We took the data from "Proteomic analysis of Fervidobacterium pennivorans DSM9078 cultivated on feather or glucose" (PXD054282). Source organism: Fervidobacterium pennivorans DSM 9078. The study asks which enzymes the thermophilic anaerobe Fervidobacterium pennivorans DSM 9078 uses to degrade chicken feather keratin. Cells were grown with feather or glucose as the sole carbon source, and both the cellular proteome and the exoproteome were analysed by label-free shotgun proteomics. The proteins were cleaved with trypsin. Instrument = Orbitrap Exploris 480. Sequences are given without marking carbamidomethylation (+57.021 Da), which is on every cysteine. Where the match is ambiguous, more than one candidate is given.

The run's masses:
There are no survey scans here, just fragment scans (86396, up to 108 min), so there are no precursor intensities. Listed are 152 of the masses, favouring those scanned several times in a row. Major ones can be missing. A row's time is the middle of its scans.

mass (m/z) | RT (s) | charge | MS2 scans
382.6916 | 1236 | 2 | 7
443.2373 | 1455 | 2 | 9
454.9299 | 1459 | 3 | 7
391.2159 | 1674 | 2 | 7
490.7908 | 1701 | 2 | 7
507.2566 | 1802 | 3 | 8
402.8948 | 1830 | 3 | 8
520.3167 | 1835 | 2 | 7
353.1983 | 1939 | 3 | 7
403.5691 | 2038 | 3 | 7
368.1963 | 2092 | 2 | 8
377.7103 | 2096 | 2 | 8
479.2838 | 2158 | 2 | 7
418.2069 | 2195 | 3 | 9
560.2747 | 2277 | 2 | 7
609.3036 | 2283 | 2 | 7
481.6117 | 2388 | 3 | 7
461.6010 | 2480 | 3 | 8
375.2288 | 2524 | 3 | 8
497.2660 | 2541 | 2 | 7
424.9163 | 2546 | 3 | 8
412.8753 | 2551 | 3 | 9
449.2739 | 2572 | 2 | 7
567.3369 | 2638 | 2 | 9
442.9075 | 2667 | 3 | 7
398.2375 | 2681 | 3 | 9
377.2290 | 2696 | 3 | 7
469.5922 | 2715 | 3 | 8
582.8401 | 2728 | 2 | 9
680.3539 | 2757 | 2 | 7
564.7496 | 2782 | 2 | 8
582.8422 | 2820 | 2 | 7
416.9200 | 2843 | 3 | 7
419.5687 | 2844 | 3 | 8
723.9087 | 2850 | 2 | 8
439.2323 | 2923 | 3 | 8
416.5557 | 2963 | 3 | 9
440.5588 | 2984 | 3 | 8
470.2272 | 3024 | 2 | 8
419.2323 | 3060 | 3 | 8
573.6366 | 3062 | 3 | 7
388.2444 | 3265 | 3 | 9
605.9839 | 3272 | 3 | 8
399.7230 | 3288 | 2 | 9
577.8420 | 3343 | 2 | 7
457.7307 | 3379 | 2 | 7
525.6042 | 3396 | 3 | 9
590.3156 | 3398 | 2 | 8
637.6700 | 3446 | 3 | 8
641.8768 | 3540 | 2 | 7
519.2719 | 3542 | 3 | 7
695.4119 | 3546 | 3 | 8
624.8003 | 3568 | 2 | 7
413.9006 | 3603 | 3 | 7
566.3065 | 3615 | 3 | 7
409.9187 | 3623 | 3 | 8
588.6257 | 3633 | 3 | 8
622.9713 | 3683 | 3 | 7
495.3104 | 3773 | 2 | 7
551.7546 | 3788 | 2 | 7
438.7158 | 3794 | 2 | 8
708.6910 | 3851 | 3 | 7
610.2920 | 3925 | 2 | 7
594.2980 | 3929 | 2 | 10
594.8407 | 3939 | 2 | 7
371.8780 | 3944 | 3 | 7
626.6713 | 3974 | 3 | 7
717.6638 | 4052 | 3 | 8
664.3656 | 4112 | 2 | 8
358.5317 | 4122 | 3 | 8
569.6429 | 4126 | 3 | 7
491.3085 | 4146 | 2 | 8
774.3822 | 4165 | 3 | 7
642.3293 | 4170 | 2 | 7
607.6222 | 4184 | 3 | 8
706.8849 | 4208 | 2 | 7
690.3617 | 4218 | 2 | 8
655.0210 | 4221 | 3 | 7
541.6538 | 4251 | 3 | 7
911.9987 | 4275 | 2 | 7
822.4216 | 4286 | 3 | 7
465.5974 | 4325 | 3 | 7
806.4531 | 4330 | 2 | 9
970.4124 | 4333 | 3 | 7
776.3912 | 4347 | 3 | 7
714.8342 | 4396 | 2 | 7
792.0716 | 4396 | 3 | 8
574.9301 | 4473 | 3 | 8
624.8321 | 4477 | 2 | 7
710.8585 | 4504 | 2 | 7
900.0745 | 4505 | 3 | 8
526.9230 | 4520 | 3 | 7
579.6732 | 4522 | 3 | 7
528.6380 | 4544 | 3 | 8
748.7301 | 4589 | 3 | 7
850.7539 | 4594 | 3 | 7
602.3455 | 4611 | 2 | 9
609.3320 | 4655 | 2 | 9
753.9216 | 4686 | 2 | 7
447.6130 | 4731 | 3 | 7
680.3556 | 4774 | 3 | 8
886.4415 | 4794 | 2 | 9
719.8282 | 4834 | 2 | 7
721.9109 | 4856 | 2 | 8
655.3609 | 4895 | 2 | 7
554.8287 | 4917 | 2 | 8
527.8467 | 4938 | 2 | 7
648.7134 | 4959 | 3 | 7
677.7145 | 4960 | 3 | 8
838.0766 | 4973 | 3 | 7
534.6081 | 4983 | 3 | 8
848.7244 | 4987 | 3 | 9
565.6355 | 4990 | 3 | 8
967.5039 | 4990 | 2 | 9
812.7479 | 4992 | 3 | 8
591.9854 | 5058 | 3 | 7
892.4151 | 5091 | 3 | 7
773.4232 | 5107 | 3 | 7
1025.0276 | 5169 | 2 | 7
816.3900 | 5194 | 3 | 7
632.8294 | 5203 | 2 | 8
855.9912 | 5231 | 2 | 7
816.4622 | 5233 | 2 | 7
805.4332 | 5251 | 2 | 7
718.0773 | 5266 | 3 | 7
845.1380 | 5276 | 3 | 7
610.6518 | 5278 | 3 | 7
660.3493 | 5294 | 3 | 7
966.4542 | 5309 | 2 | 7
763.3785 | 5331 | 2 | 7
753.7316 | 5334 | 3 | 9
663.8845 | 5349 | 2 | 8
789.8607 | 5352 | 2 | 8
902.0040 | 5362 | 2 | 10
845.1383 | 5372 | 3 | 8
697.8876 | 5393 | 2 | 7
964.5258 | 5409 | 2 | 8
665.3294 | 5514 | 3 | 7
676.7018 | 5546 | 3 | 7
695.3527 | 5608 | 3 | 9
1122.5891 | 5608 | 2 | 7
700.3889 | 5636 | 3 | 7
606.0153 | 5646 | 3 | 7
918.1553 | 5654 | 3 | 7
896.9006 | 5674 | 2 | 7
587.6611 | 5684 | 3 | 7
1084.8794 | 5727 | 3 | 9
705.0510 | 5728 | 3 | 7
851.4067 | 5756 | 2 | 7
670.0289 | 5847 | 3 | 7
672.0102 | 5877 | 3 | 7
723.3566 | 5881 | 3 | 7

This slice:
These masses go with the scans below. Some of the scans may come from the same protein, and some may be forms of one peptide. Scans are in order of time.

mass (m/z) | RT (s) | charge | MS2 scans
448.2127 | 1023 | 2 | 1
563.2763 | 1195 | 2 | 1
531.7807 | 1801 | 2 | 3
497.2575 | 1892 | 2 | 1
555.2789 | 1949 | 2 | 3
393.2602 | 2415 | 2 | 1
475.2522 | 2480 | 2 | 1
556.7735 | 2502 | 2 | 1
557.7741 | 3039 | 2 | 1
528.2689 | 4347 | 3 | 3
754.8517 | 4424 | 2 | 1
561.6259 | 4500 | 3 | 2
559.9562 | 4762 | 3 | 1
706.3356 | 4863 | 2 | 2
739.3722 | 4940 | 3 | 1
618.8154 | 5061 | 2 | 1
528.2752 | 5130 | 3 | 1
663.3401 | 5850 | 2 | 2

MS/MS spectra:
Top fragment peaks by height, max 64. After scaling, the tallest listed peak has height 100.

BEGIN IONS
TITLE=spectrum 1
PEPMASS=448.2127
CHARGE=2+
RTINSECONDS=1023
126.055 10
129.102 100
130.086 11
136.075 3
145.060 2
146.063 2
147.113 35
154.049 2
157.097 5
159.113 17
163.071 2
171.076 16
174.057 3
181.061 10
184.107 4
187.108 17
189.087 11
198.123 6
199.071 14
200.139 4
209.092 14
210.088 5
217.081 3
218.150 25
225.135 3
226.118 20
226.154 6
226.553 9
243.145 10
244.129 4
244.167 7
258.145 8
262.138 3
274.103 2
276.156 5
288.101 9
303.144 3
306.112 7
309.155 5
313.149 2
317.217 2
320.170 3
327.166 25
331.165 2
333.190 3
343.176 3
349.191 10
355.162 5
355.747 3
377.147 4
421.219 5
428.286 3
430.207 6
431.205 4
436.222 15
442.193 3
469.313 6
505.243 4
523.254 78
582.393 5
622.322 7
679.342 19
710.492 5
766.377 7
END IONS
Best hit: ESGVSSMAK (confident)
Assignments: 129.102 y1-H2O, 130.086 y1-NH3, 147.113 y1, 189.087 a2, 199.071 b2-H2O, 200.139 y2-H2O, 217.081 b2, 218.150 y2, 226.118 int SGV-H2O, 244.129 int SGV, 274.103 b3, 288.101 int SSM-H2O, 306.112 int SSM, 349.191 y3, 355.162 b4-H2O, 377.147 int SSMA, 436.222 y4, 442.193 b5-H2O, 505.243 y5-H2O, 523.254 y5, 622.322 y6, 679.342 y7, 766.377 y8

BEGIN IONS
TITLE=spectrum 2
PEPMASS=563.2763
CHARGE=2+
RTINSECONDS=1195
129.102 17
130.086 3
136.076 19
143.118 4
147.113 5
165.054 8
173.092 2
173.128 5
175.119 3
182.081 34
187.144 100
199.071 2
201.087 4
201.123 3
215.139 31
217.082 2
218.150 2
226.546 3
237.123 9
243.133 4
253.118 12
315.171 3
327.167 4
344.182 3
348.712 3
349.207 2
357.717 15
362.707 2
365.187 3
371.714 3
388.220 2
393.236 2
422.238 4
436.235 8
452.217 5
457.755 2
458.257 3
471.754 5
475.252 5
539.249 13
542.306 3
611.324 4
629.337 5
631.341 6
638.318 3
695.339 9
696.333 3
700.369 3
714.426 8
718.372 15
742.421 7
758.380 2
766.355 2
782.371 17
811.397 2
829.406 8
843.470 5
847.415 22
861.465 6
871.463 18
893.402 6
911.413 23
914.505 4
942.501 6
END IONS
Best hit: TLESGVSSM(+15.99)AK (confident)
Assignments: 129.102 y1-H2O, 130.086 y1-NH3, 147.113 y1, 187.144 a2, 199.071 int ES-H2O, 201.123 y2-NH3, 215.139 b2, 217.082 int ES, 218.150 y2, 243.133 int LE, 344.182 b3, 365.187 y3, 388.220 y4-CH4SO, 452.217 y4, 475.252 y5-CH4SO, 539.249 y5, 631.341 y7-CH4SO, 638.318 y6, 695.339 y7, 718.372 y8-CH4SO, 782.371 y8, 847.415 y9-CH4SO, 893.402 y9-H2O, 911.413 y9

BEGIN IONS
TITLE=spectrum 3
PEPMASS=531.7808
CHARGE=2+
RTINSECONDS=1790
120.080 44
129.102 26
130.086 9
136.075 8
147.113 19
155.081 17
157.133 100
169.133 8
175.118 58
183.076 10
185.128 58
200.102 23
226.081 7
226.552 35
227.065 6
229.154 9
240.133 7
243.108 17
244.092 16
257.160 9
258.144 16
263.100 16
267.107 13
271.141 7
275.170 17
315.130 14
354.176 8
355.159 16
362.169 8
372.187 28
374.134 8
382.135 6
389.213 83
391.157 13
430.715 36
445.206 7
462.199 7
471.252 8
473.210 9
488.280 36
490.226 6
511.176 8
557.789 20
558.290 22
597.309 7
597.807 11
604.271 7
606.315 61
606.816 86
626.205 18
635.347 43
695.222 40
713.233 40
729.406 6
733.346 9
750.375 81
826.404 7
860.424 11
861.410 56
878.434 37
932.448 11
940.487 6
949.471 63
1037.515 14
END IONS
Best hit: IAQDFVNQK (confident)
Assignments: 120.080 immonium F, 129.102 y1-H2O, 130.086 y1-NH3, 147.113 y1, 157.133 a2, 185.128 b2, 200.102 int AQ, 243.108 int NQ, 244.092 int QD, 257.160 y2-H2O, 258.144 y2-NH3, 263.100 int DF, 275.170 y2, 315.130 int AQD, 362.169 int DFV, 372.187 y3-NH3, 389.213 y3, 391.157 int QDF, 430.715 y7-H2O^2, 462.199 int AQDF, 471.252 y4-NH3, 488.280 y4, 490.226 int QDFV, 635.347 y5, 733.346 y6-NH3, 750.375 y6, 860.424 y7-H2O, 861.410 y7-NH3, 878.434 y7, 932.448 y8-NH3, 949.471 y8

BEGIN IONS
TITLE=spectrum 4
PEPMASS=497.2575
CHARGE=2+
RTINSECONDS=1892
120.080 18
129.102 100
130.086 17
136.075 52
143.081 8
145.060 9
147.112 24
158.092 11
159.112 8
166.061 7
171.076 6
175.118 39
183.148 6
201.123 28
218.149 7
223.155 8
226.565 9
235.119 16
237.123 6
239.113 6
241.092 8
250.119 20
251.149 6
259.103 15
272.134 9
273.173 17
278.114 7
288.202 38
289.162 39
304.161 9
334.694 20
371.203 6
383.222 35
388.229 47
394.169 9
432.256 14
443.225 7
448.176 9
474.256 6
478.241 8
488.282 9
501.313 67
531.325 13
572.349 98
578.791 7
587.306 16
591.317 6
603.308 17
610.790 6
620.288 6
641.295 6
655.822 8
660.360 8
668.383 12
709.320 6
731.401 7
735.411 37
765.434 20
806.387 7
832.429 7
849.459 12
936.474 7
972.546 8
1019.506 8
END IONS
Best hit: GSNYALVGGR (confident)
Assignments: 136.075 immonium Y, 145.060 b2, 158.092 y1-NH3, 175.118 y1, 241.092 b3-H2O, 250.119 int NY-CO, 259.103 b3, 272.134 y3-NH3, 278.114 int NY, 289.162 y3, 371.203 y4-NH3, 388.229 y4, 501.313 y5, 572.349 y6, 735.411 y7, 832.429 y8-NH3, 849.459 y8

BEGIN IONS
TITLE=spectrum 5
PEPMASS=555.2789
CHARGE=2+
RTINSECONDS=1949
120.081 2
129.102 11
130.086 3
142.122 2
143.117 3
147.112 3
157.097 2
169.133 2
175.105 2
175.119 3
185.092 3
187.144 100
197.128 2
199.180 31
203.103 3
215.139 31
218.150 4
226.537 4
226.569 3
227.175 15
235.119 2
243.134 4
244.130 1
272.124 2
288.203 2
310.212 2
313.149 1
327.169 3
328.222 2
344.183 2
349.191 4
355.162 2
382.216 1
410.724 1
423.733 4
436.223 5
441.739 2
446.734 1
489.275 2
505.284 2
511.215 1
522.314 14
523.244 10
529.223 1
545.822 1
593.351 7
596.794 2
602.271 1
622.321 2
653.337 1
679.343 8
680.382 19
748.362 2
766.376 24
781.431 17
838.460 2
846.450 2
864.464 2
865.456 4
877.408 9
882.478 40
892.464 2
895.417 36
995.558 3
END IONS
Against scan 2, the neutral mass is about 15.99 Da lighter. Recurring here: scan 2's b2, b3, y1 and y2. Moved by the same mass: that scan's y3 to 349.191, y4 to 436.223, y6 to 622.321, y7 to 679.343, y8 to 766.376.
Best hit: TLESGVSSMAK (confident)
Assignments: 129.102 y1-H2O, 130.086 y1-NH3, 147.112 y1, 157.097 int GV, 187.144 a2, 197.128 b2-H2O, 215.139 b2, 218.150 y2, 243.134 int LE, 244.130 int SGV, 344.183 b3, 349.191 y3, 436.223 y4, 622.321 y6, 679.343 y7, 748.362 y8-H2O, 766.376 y8, 877.408 y9-H2O, 895.417 y9

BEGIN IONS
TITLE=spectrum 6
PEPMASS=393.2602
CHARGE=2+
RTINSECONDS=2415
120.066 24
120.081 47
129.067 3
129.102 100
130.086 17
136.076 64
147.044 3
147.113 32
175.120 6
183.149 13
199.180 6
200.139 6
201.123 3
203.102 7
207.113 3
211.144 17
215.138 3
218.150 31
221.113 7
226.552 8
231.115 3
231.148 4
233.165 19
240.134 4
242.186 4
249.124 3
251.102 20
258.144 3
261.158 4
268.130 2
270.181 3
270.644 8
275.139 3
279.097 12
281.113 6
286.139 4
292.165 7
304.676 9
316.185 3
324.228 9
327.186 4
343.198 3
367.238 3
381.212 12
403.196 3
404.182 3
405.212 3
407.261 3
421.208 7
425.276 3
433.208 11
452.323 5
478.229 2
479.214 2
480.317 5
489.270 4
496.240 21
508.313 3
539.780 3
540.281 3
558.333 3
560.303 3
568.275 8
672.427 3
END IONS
Best hit: IKPILTT (leaning)
Assignments: 120.066 y1, 203.102 y2-H2O, 218.150 b4-NH3^2, 221.113 y2, 242.186 b2, 316.185 y3-H2O, 452.323 b4, 672.427 y6

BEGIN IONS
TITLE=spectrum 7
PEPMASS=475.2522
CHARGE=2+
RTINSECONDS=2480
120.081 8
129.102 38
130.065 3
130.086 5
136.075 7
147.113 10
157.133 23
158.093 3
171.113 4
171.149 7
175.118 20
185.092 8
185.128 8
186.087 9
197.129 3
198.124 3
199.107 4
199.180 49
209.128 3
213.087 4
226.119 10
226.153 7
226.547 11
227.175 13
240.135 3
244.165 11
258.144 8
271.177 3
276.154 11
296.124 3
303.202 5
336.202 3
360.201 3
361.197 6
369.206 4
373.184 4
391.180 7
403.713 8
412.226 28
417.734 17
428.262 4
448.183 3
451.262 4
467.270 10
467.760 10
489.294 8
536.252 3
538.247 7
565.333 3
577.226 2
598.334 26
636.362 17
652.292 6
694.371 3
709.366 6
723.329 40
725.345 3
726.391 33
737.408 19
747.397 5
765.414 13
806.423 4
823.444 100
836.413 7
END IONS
Best hit: LIANFDEK (confident)
Assignments: 120.081 immonium F, 129.102 y1-H2O, 130.086 y1-NH3, 147.113 y1, 199.180 a2, 227.175 b2, 258.144 y2-H2O, 276.154 y2, 391.180 y3, 448.183 int ANFD, 538.247 y4, 652.292 y5, 723.329 y6, 836.413 y7
Probably mixed in: AIAEYVGVK [z=2] - 185.128 b2, 303.202 y3, 565.333 y5, 694.371 y6, 765.414 y7

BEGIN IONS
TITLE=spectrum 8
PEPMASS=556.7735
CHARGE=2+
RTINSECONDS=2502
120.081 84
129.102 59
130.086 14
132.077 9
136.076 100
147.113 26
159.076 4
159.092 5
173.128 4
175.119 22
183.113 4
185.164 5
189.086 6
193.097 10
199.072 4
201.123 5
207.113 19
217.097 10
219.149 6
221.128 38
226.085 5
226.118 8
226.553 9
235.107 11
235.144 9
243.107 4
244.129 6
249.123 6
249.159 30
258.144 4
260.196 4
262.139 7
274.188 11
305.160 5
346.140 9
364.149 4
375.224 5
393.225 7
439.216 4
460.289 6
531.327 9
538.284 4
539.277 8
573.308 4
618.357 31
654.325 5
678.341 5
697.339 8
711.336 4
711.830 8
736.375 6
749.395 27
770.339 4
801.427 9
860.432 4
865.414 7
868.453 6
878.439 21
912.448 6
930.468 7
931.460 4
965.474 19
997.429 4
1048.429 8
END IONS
Best hit: FSEMSATIAR (confident)
Assignments: 120.081 immonium F, 175.119 y1, 207.113 a2, 217.097 b2-H2O, 235.107 b2, 346.140 b3-H2O, 364.149 b3, 460.289 y4, 531.327 y5, 618.357 y6, 749.395 y7, 860.432 y8-H2O, 878.439 y8, 965.474 y9

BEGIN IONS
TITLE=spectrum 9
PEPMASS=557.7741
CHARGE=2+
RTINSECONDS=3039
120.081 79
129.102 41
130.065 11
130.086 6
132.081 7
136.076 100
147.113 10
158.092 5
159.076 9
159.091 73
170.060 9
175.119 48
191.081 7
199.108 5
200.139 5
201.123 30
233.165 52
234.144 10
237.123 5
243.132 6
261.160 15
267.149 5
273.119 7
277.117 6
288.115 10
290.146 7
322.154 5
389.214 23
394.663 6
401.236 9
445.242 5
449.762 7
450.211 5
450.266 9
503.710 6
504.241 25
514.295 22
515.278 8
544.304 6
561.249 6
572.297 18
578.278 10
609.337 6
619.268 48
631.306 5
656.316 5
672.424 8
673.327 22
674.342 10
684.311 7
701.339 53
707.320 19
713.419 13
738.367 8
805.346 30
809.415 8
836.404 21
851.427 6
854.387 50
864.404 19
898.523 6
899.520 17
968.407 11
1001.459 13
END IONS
Best hit: LFFEQSESK (confident)
Assignments: 120.081 immonium F, 129.102 y1-H2O, 130.086 y1-NH3, 147.113 y1, 233.165 a2, 234.144 y2, 261.160 b2, 561.249 y5-NH3, 578.278 y5, 707.320 y6, 854.387 y7, 1001.459 y8
Probably mixed in: RMINGEYWDDVDR [z=3] - 175.119 y1, 290.146 y2, 389.214 y3, 401.236 b3, 504.241 y4, 515.278 b4, 572.297 b5, 619.268 y5, 701.339 b6, 805.346 y6, 864.404 b7, 968.407 y7

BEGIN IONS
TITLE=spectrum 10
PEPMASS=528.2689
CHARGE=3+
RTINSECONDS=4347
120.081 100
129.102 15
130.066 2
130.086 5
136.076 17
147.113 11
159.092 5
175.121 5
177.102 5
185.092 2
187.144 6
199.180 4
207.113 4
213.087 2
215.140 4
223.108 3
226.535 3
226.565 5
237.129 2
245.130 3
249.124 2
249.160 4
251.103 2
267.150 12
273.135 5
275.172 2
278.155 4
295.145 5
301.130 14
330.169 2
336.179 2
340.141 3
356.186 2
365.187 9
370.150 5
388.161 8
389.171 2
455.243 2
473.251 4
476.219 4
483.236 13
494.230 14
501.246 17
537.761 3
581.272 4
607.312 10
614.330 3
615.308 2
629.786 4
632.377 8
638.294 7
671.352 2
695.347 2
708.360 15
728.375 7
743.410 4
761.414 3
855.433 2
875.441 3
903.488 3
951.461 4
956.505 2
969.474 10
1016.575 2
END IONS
Best hit: HYSIIGGFTIESMK (confident)
Assignments: 120.081 immonium F, 129.102 y1-H2O, 130.086 y1-NH3, 136.076 immonium Y, 147.113 y1, 187.144 int TI-CO, 215.140 int TI, 223.108 int YS-CO, 249.124 int FT, 251.103 int YS, 273.135 a2, 278.155 y2, 301.130 b2, 330.169 int IES, 336.179 b6^2, 365.187 y3, 370.150 b3-H2O, 388.161 b3, 473.251 a4, 476.219 y4-H2O, 483.236 b4-H2O, 494.230 y4, 501.246 b4, 607.312 y5, 614.330 b5, 671.352 b6, 708.360 y6, 728.375 b7, 855.433 y7, 875.441 b8, 951.461 y9-H2O, 969.474 y9

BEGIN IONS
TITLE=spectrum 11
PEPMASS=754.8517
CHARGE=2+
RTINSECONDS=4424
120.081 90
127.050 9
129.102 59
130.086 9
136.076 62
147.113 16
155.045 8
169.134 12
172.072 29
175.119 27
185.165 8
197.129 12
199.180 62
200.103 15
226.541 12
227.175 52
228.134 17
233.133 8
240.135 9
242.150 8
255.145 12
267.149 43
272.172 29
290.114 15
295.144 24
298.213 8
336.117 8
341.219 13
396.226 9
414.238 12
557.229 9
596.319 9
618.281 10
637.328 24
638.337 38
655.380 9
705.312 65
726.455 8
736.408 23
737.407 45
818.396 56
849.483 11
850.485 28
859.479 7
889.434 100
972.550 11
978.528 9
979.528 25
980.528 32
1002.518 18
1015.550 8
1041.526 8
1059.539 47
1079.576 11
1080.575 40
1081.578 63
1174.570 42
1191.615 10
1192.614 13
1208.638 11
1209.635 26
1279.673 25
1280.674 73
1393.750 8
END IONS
Best hit: GNYDGLAISCWPR (confident)
Assignments: 136.076 immonium Y, 155.045 b2-NH3, 172.072 b2, 175.119 y1, 242.150 int GLA, 255.145 y2-NH3, 272.172 y2, 298.213 int LAI, 336.117 int YDG, 618.281 y4, 705.312 y5, 818.396 y6, 889.434 y7, 1002.518 y8, 1041.526 y9-H2O, 1059.539 y9, 1174.570 y10

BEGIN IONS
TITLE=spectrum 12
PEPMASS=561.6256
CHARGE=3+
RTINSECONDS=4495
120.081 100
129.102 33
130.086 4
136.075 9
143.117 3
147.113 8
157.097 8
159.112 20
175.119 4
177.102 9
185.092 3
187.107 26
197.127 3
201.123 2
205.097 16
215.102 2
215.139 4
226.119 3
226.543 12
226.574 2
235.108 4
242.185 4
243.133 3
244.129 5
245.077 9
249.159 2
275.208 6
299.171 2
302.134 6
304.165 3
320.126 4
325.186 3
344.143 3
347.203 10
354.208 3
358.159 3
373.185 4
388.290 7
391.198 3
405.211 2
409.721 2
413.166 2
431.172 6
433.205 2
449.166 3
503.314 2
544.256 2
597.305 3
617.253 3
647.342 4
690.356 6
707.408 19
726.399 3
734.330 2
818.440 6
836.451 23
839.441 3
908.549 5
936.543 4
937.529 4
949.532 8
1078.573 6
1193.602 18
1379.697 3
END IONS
Best hit: FGVSVDEIEFGDLKK (confident)
Assignments: 120.081 immonium F, 129.102 y1-H2O, 130.086 y1-NH3, 147.113 y1, 157.097 int GV, 159.112 int VS-CO, 177.102 a2, 187.107 int VS, 205.097 b2, 215.102 int VD, 215.139 int EI-CO, 226.119 int GVS-H2O, 242.185 int LK, 243.133 int EI, 244.129 int GVS, 245.077 int DE, 275.208 y2, 302.134 int SVD, 304.165 b3, 320.126 int FGD, 344.143 int VDE, 354.208 y6^2, 358.159 int DEI, 373.185 b4-H2O, 388.290 y3, 391.198 b4, 409.721 y7-H2O^2, 433.205 int FGDL, 449.166 int EFGD, 503.314 y4, 597.305 y10^2, 690.356 y12^2, 707.408 y6, 734.330 b7, 818.440 y7-H2O, 836.451 y7, 949.532 y8, 1078.573 y9, 1193.602 y10, 1379.697 y12

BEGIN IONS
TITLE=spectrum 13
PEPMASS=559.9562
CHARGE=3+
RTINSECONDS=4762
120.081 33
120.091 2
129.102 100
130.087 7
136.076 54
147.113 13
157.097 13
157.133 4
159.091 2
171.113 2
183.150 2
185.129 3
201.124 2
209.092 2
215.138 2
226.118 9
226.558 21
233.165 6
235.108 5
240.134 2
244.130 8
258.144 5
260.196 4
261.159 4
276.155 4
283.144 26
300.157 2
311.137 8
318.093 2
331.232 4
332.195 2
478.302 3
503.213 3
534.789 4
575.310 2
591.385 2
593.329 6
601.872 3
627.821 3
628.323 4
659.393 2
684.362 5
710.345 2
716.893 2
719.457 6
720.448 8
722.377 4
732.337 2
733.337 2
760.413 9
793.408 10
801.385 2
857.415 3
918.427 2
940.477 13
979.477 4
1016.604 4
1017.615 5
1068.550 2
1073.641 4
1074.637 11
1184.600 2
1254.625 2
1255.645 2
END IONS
Best hit: YFIADKFAEGFIEK (confident)
Assignments: 120.081 immonium F, 129.102 y1-H2O, 130.087 y1-NH3, 136.076 immonium Y, 147.113 y1, 157.133 int IA-CO, 185.129 int IA, 233.165 int FI-CO, 258.144 y2-H2O, 261.159 int FI, 276.155 y2, 283.144 a2, 300.157 int IAD, 311.137 b2, 332.195 int FIA, 534.789 y9^2, 593.329 y5, 627.821 y11^2, 628.323 y11^2 M+1, 684.362 y12^2, 722.377 y6, 793.408 y7, 940.477 y8, 1254.625 y11
Probably mixed in: GVSDDKGPSIGALFALK [z=3] - 157.097 b2, 244.130 b3, 260.196 y2, 331.232 y3, 478.302 y4, 591.385 y5, 1073.641 y11

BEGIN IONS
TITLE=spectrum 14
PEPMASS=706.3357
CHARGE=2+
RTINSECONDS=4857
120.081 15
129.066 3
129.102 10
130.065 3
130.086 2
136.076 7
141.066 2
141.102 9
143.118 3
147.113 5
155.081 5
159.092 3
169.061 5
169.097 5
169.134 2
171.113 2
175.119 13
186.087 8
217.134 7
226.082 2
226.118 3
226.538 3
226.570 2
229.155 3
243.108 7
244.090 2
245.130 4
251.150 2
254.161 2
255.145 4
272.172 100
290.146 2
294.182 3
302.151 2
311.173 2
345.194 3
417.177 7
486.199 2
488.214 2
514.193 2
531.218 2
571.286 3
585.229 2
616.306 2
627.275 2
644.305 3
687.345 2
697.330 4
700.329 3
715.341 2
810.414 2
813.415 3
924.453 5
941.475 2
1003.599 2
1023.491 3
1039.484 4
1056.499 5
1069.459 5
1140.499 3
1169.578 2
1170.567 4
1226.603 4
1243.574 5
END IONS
Best hit: APGFDNLFYDPR (confident)
Assignments: 120.081 immonium F, 136.076 immonium Y, 141.102 a2, 155.081 int PG, 169.097 b2, 175.119 y1, 226.118 b3, 254.161 y2-H2O, 255.145 y2-NH3, 272.172 y2, 302.151 int PGF, 417.177 int PGFD, 488.214 b5, 531.218 int PGFDN, 585.229 b6-NH3, 644.305 int PGFDNL, 687.345 a7, 697.330 y5, 715.341 b7, 810.414 y6, 924.453 y7, 1039.484 y8, 1140.499 b10, 1243.574 y10

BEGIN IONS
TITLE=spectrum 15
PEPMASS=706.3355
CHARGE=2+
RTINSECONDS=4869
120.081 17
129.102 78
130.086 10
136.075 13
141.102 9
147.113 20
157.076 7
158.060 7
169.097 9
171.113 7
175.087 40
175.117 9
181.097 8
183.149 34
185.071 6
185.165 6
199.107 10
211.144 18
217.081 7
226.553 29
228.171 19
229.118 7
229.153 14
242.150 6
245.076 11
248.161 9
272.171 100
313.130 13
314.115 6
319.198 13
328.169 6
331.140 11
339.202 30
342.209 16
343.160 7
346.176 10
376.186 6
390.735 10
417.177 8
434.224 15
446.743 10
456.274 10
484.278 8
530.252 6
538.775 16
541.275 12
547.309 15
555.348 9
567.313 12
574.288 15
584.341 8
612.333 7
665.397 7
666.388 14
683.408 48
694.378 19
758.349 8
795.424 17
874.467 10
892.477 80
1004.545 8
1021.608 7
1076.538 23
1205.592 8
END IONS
The same precursor as scan 14 and at about the same time. The peaks in common include scan 14's b2, y1 and y2.
Best hit: APGFDNLFYDPR (fairly confident)
Assignments: 120.081 immonium F, 136.075 immonium Y, 141.102 a2, 169.097 b2, 175.117 y1, 272.171 y2

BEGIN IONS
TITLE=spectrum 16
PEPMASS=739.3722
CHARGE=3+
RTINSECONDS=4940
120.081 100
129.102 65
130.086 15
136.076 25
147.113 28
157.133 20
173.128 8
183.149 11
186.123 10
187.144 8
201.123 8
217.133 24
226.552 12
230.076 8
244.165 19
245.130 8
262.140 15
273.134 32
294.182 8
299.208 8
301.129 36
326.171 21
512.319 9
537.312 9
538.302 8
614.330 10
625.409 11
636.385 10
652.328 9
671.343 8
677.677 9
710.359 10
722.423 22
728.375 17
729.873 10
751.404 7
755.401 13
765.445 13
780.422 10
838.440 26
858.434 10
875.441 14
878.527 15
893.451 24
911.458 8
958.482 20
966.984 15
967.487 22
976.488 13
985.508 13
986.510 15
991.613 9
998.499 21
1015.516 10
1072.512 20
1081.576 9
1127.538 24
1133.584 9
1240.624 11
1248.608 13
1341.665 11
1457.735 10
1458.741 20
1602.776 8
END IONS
Against scan 10, the neutral mass is about 633.31 Da heavier. Recurring here: that scan's b2, b5, b6, b7, b8 and y1. Moved by the same mass: scan 10's y2 to 911.458 (y7 here), y3 to 998.499 (y8 here), y4 to 1127.538 (y9 here), y5 to 1240.624 (y10 here), y6 to 1341.665 (y11 here).
Best hit: HYSIIGGFTIESMKNYLDK (confident)
Assignments: 120.081 immonium F, 129.102 y1-H2O, 130.086 y1-NH3, 136.076 immonium Y, 147.113 y1, 173.128 int SI-CO, 201.123 int SI, 262.140 y2, 273.134 a2, 301.129 b2, 614.330 b5, 652.328 y5, 671.343 b6, 710.359 b7-H2O, 728.375 b7, 780.422 y6, 858.434 y15^2, 875.441 b8, 893.451 y7-H2O, 911.458 y7, 958.482 y17^2, 976.488 b9, 998.499 y8, 1127.538 y9, 1240.624 y10, 1341.665 y11, 1602.776 y14

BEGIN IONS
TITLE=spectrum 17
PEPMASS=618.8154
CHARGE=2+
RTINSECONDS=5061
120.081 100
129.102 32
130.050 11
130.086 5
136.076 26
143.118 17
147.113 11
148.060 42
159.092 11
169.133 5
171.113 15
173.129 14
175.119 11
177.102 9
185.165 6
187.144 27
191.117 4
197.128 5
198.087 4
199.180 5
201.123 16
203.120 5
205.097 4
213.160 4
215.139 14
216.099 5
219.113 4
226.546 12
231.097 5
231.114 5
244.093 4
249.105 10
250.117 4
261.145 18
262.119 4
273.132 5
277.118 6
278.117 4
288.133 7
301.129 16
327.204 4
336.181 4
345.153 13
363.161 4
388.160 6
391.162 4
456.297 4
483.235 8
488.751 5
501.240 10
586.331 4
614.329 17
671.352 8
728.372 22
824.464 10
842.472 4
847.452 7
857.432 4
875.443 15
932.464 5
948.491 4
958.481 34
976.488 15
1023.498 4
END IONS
Compared with scan 10, the neutral mass is about 346.17 Da lighter. Shared peaks include that scan's b2, b3, b4, b5, b6, b6^2, b7 and b8. Shifted by that mass: that scan's y4 to 148.060 (y1 here), y5 to 261.145 (y2 here).
Best hit: HYSIIGGFTIE (confident)
Assignments: 120.081 immonium F, 130.050 y1-H2O, 136.076 immonium Y, 143.118 int IG-CO, 148.060 y1, 171.113 int IG, 173.129 int SI-CO, 177.102 int GF-CO, 187.144 int TI-CO, 197.128 int TI-H2O, 201.123 int SI, 205.097 int GF, 215.139 int TI, 261.145 y2, 262.119 int GGF, 273.132 a2, 301.129 b2, 336.181 b6^2, 388.160 b3, 483.235 b4-H2O, 488.751 b9^2, 501.240 b4, 586.331 a5, 614.329 b5, 671.352 b6, 728.372 b7, 847.452 a8, 857.432 b8-H2O, 875.443 b8, 948.491 a9, 958.481 b9-H2O, 976.488 b9

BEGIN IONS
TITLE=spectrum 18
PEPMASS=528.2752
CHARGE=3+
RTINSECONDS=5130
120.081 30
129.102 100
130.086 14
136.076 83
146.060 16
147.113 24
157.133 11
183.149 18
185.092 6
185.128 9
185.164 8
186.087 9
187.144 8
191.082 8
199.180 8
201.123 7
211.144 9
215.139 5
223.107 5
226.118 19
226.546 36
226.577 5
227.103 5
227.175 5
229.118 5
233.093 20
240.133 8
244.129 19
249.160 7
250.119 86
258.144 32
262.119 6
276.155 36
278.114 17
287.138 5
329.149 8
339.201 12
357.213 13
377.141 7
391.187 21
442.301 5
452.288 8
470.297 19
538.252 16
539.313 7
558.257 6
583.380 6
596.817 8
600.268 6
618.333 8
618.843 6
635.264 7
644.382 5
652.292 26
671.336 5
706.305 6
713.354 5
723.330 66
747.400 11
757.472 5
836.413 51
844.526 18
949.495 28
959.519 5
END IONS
Relative to scan 7, this peptide measures about 633.31 Da heavier. Recurring here: scan 7's y1, y2, y3, y4, y5, y6 and y7.
Best hit: NYLDKLIANFDEK (confident)
Assignments: 120.081 immonium F, 129.102 y1-H2O, 130.086 y1-NH3, 136.076 immonium Y, 147.113 y1, 157.133 int IA-CO, 185.128 int IA, 186.087 int AN, 199.180 int LI-CO, 201.123 int LD-CO, 227.175 int LI, 229.118 int LD, 244.129 int DK, 250.119 a2, 258.144 y2-H2O, 262.119 int NF, 276.155 y2, 278.114 b2, 357.213 int LDK, 391.187 y3, 470.297 int LDKL, 538.252 y4, 596.817 b10^2, 635.264 y5-NH3, 652.292 y5, 706.305 y6-NH3, 723.330 y6, 747.400 b6, 836.413 y7, 949.495 y8

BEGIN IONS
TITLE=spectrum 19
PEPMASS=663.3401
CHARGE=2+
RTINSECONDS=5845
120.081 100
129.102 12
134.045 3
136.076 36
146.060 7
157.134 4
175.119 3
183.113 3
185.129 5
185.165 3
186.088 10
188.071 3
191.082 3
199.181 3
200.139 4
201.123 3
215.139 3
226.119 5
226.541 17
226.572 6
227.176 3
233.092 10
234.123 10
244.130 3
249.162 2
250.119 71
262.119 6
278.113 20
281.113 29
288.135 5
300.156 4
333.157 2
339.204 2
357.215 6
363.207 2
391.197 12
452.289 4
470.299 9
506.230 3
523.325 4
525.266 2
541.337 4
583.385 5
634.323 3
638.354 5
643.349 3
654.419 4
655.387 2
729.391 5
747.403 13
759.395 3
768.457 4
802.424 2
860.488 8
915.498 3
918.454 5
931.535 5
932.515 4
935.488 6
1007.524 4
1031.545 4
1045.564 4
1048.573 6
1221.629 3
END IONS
Compared with scan 18, this peptide measures about 257.14 Da lighter. Recurring here: that scan's b2 and b6. Shifted by that mass: that scan's y3 to 134.045 (y1 here), y4 to 281.113 (y2 here).
Best hit: NYLDKLIANFD (confident)
Assignments: 120.081 immonium F, 134.045 y1, 136.076 immonium Y, 157.134 int IA-CO, 185.129 int IA, 186.088 int AN, 199.181 int LI-CO, 227.176 int LI, 234.123 int NF-CO, 244.130 int DK, 250.119 a2, 262.119 int NF, 278.113 b2, 281.113 y2, 333.157 int ANF, 357.215 int LDK, 363.207 a3, 391.197 b3, 470.299 int LDKL, 506.230 b4, 634.323 b5, 729.391 b6-H2O, 747.403 b6, 860.488 b7, 918.454 y8-NH3, 931.535 b8, 935.488 y8, 1031.545 y9-NH3, 1045.564 b9, 1048.573 y9

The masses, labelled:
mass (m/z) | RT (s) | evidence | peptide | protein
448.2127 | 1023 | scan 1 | ESGVSSMAK | EDD domain protein, DegV family (H9UBW1)
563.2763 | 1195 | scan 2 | TLESGVSSM(+15.99)AK | EDD domain protein, DegV family (H9UBW1)
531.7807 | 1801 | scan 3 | IAQDFVNQK | EDD domain protein, DegV family (H9UBW1)
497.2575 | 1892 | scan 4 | GSNYALVGGR | Fucose isomerase (H9UCS5)
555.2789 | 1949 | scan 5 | TLESGVSSMAK | EDD domain protein, DegV family (H9UBW1)
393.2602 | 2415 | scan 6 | IKPILTT (uncertain) | EDD domain protein, DegV family (H9UBW1), if the peptide is right
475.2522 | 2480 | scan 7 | LIANFDEK | EDD domain protein, DegV family (H9UBW1)
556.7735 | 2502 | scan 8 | FSEMSATIAR | Fucose isomerase (H9UCS5)
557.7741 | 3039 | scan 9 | LFFEQSESK | Fucose isomerase (H9UCS5)
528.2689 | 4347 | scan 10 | HYSIIGGFTIESMK | EDD domain protein, DegV family (H9UBW1)
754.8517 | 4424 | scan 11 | GNYDGLAISCWPR | Fucose isomerase (H9UCS5)
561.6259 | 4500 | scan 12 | FGVSVDEIEFGDLKK | Fucose isomerase (H9UCS5)
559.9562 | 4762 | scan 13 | YFIADKFAEGFIEK | Fucose isomerase (H9UCS5)
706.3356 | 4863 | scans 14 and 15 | APGFDNLFYDPR | Fucose isomerase (H9UCS5)
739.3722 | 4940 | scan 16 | HYSIIGGFTIESMKNYLDK | EDD domain protein, DegV family (H9UBW1)
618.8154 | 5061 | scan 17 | HYSIIGGFTIE | EDD domain protein, DegV family (H9UBW1)
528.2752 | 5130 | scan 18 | NYLDKLIANFDEK | EDD domain protein, DegV family (H9UBW1)
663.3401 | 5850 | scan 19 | NYLDKLIANFD | EDD domain protein, DegV family (H9UBW1)

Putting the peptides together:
- Scans 1, 2, 3, 5, 7, 10, 16, 17, 18 and 19: 9 peptides of EDD domain protein, DegV family (Ferpe_0892, H9UBW1). These scans cover residues 201-220 and 225-251 of its 282 residues. Scan 6 may belong here too.
- Scans 4, 8, 9, 11, 12, 13, 14 and 15: 7 peptides of Fucose isomerase (Ferpe_1230, H9UCS5). These scans cover residues 169-190, 196-219, 231-244, 259-271 and 377-386 of its 483 residues.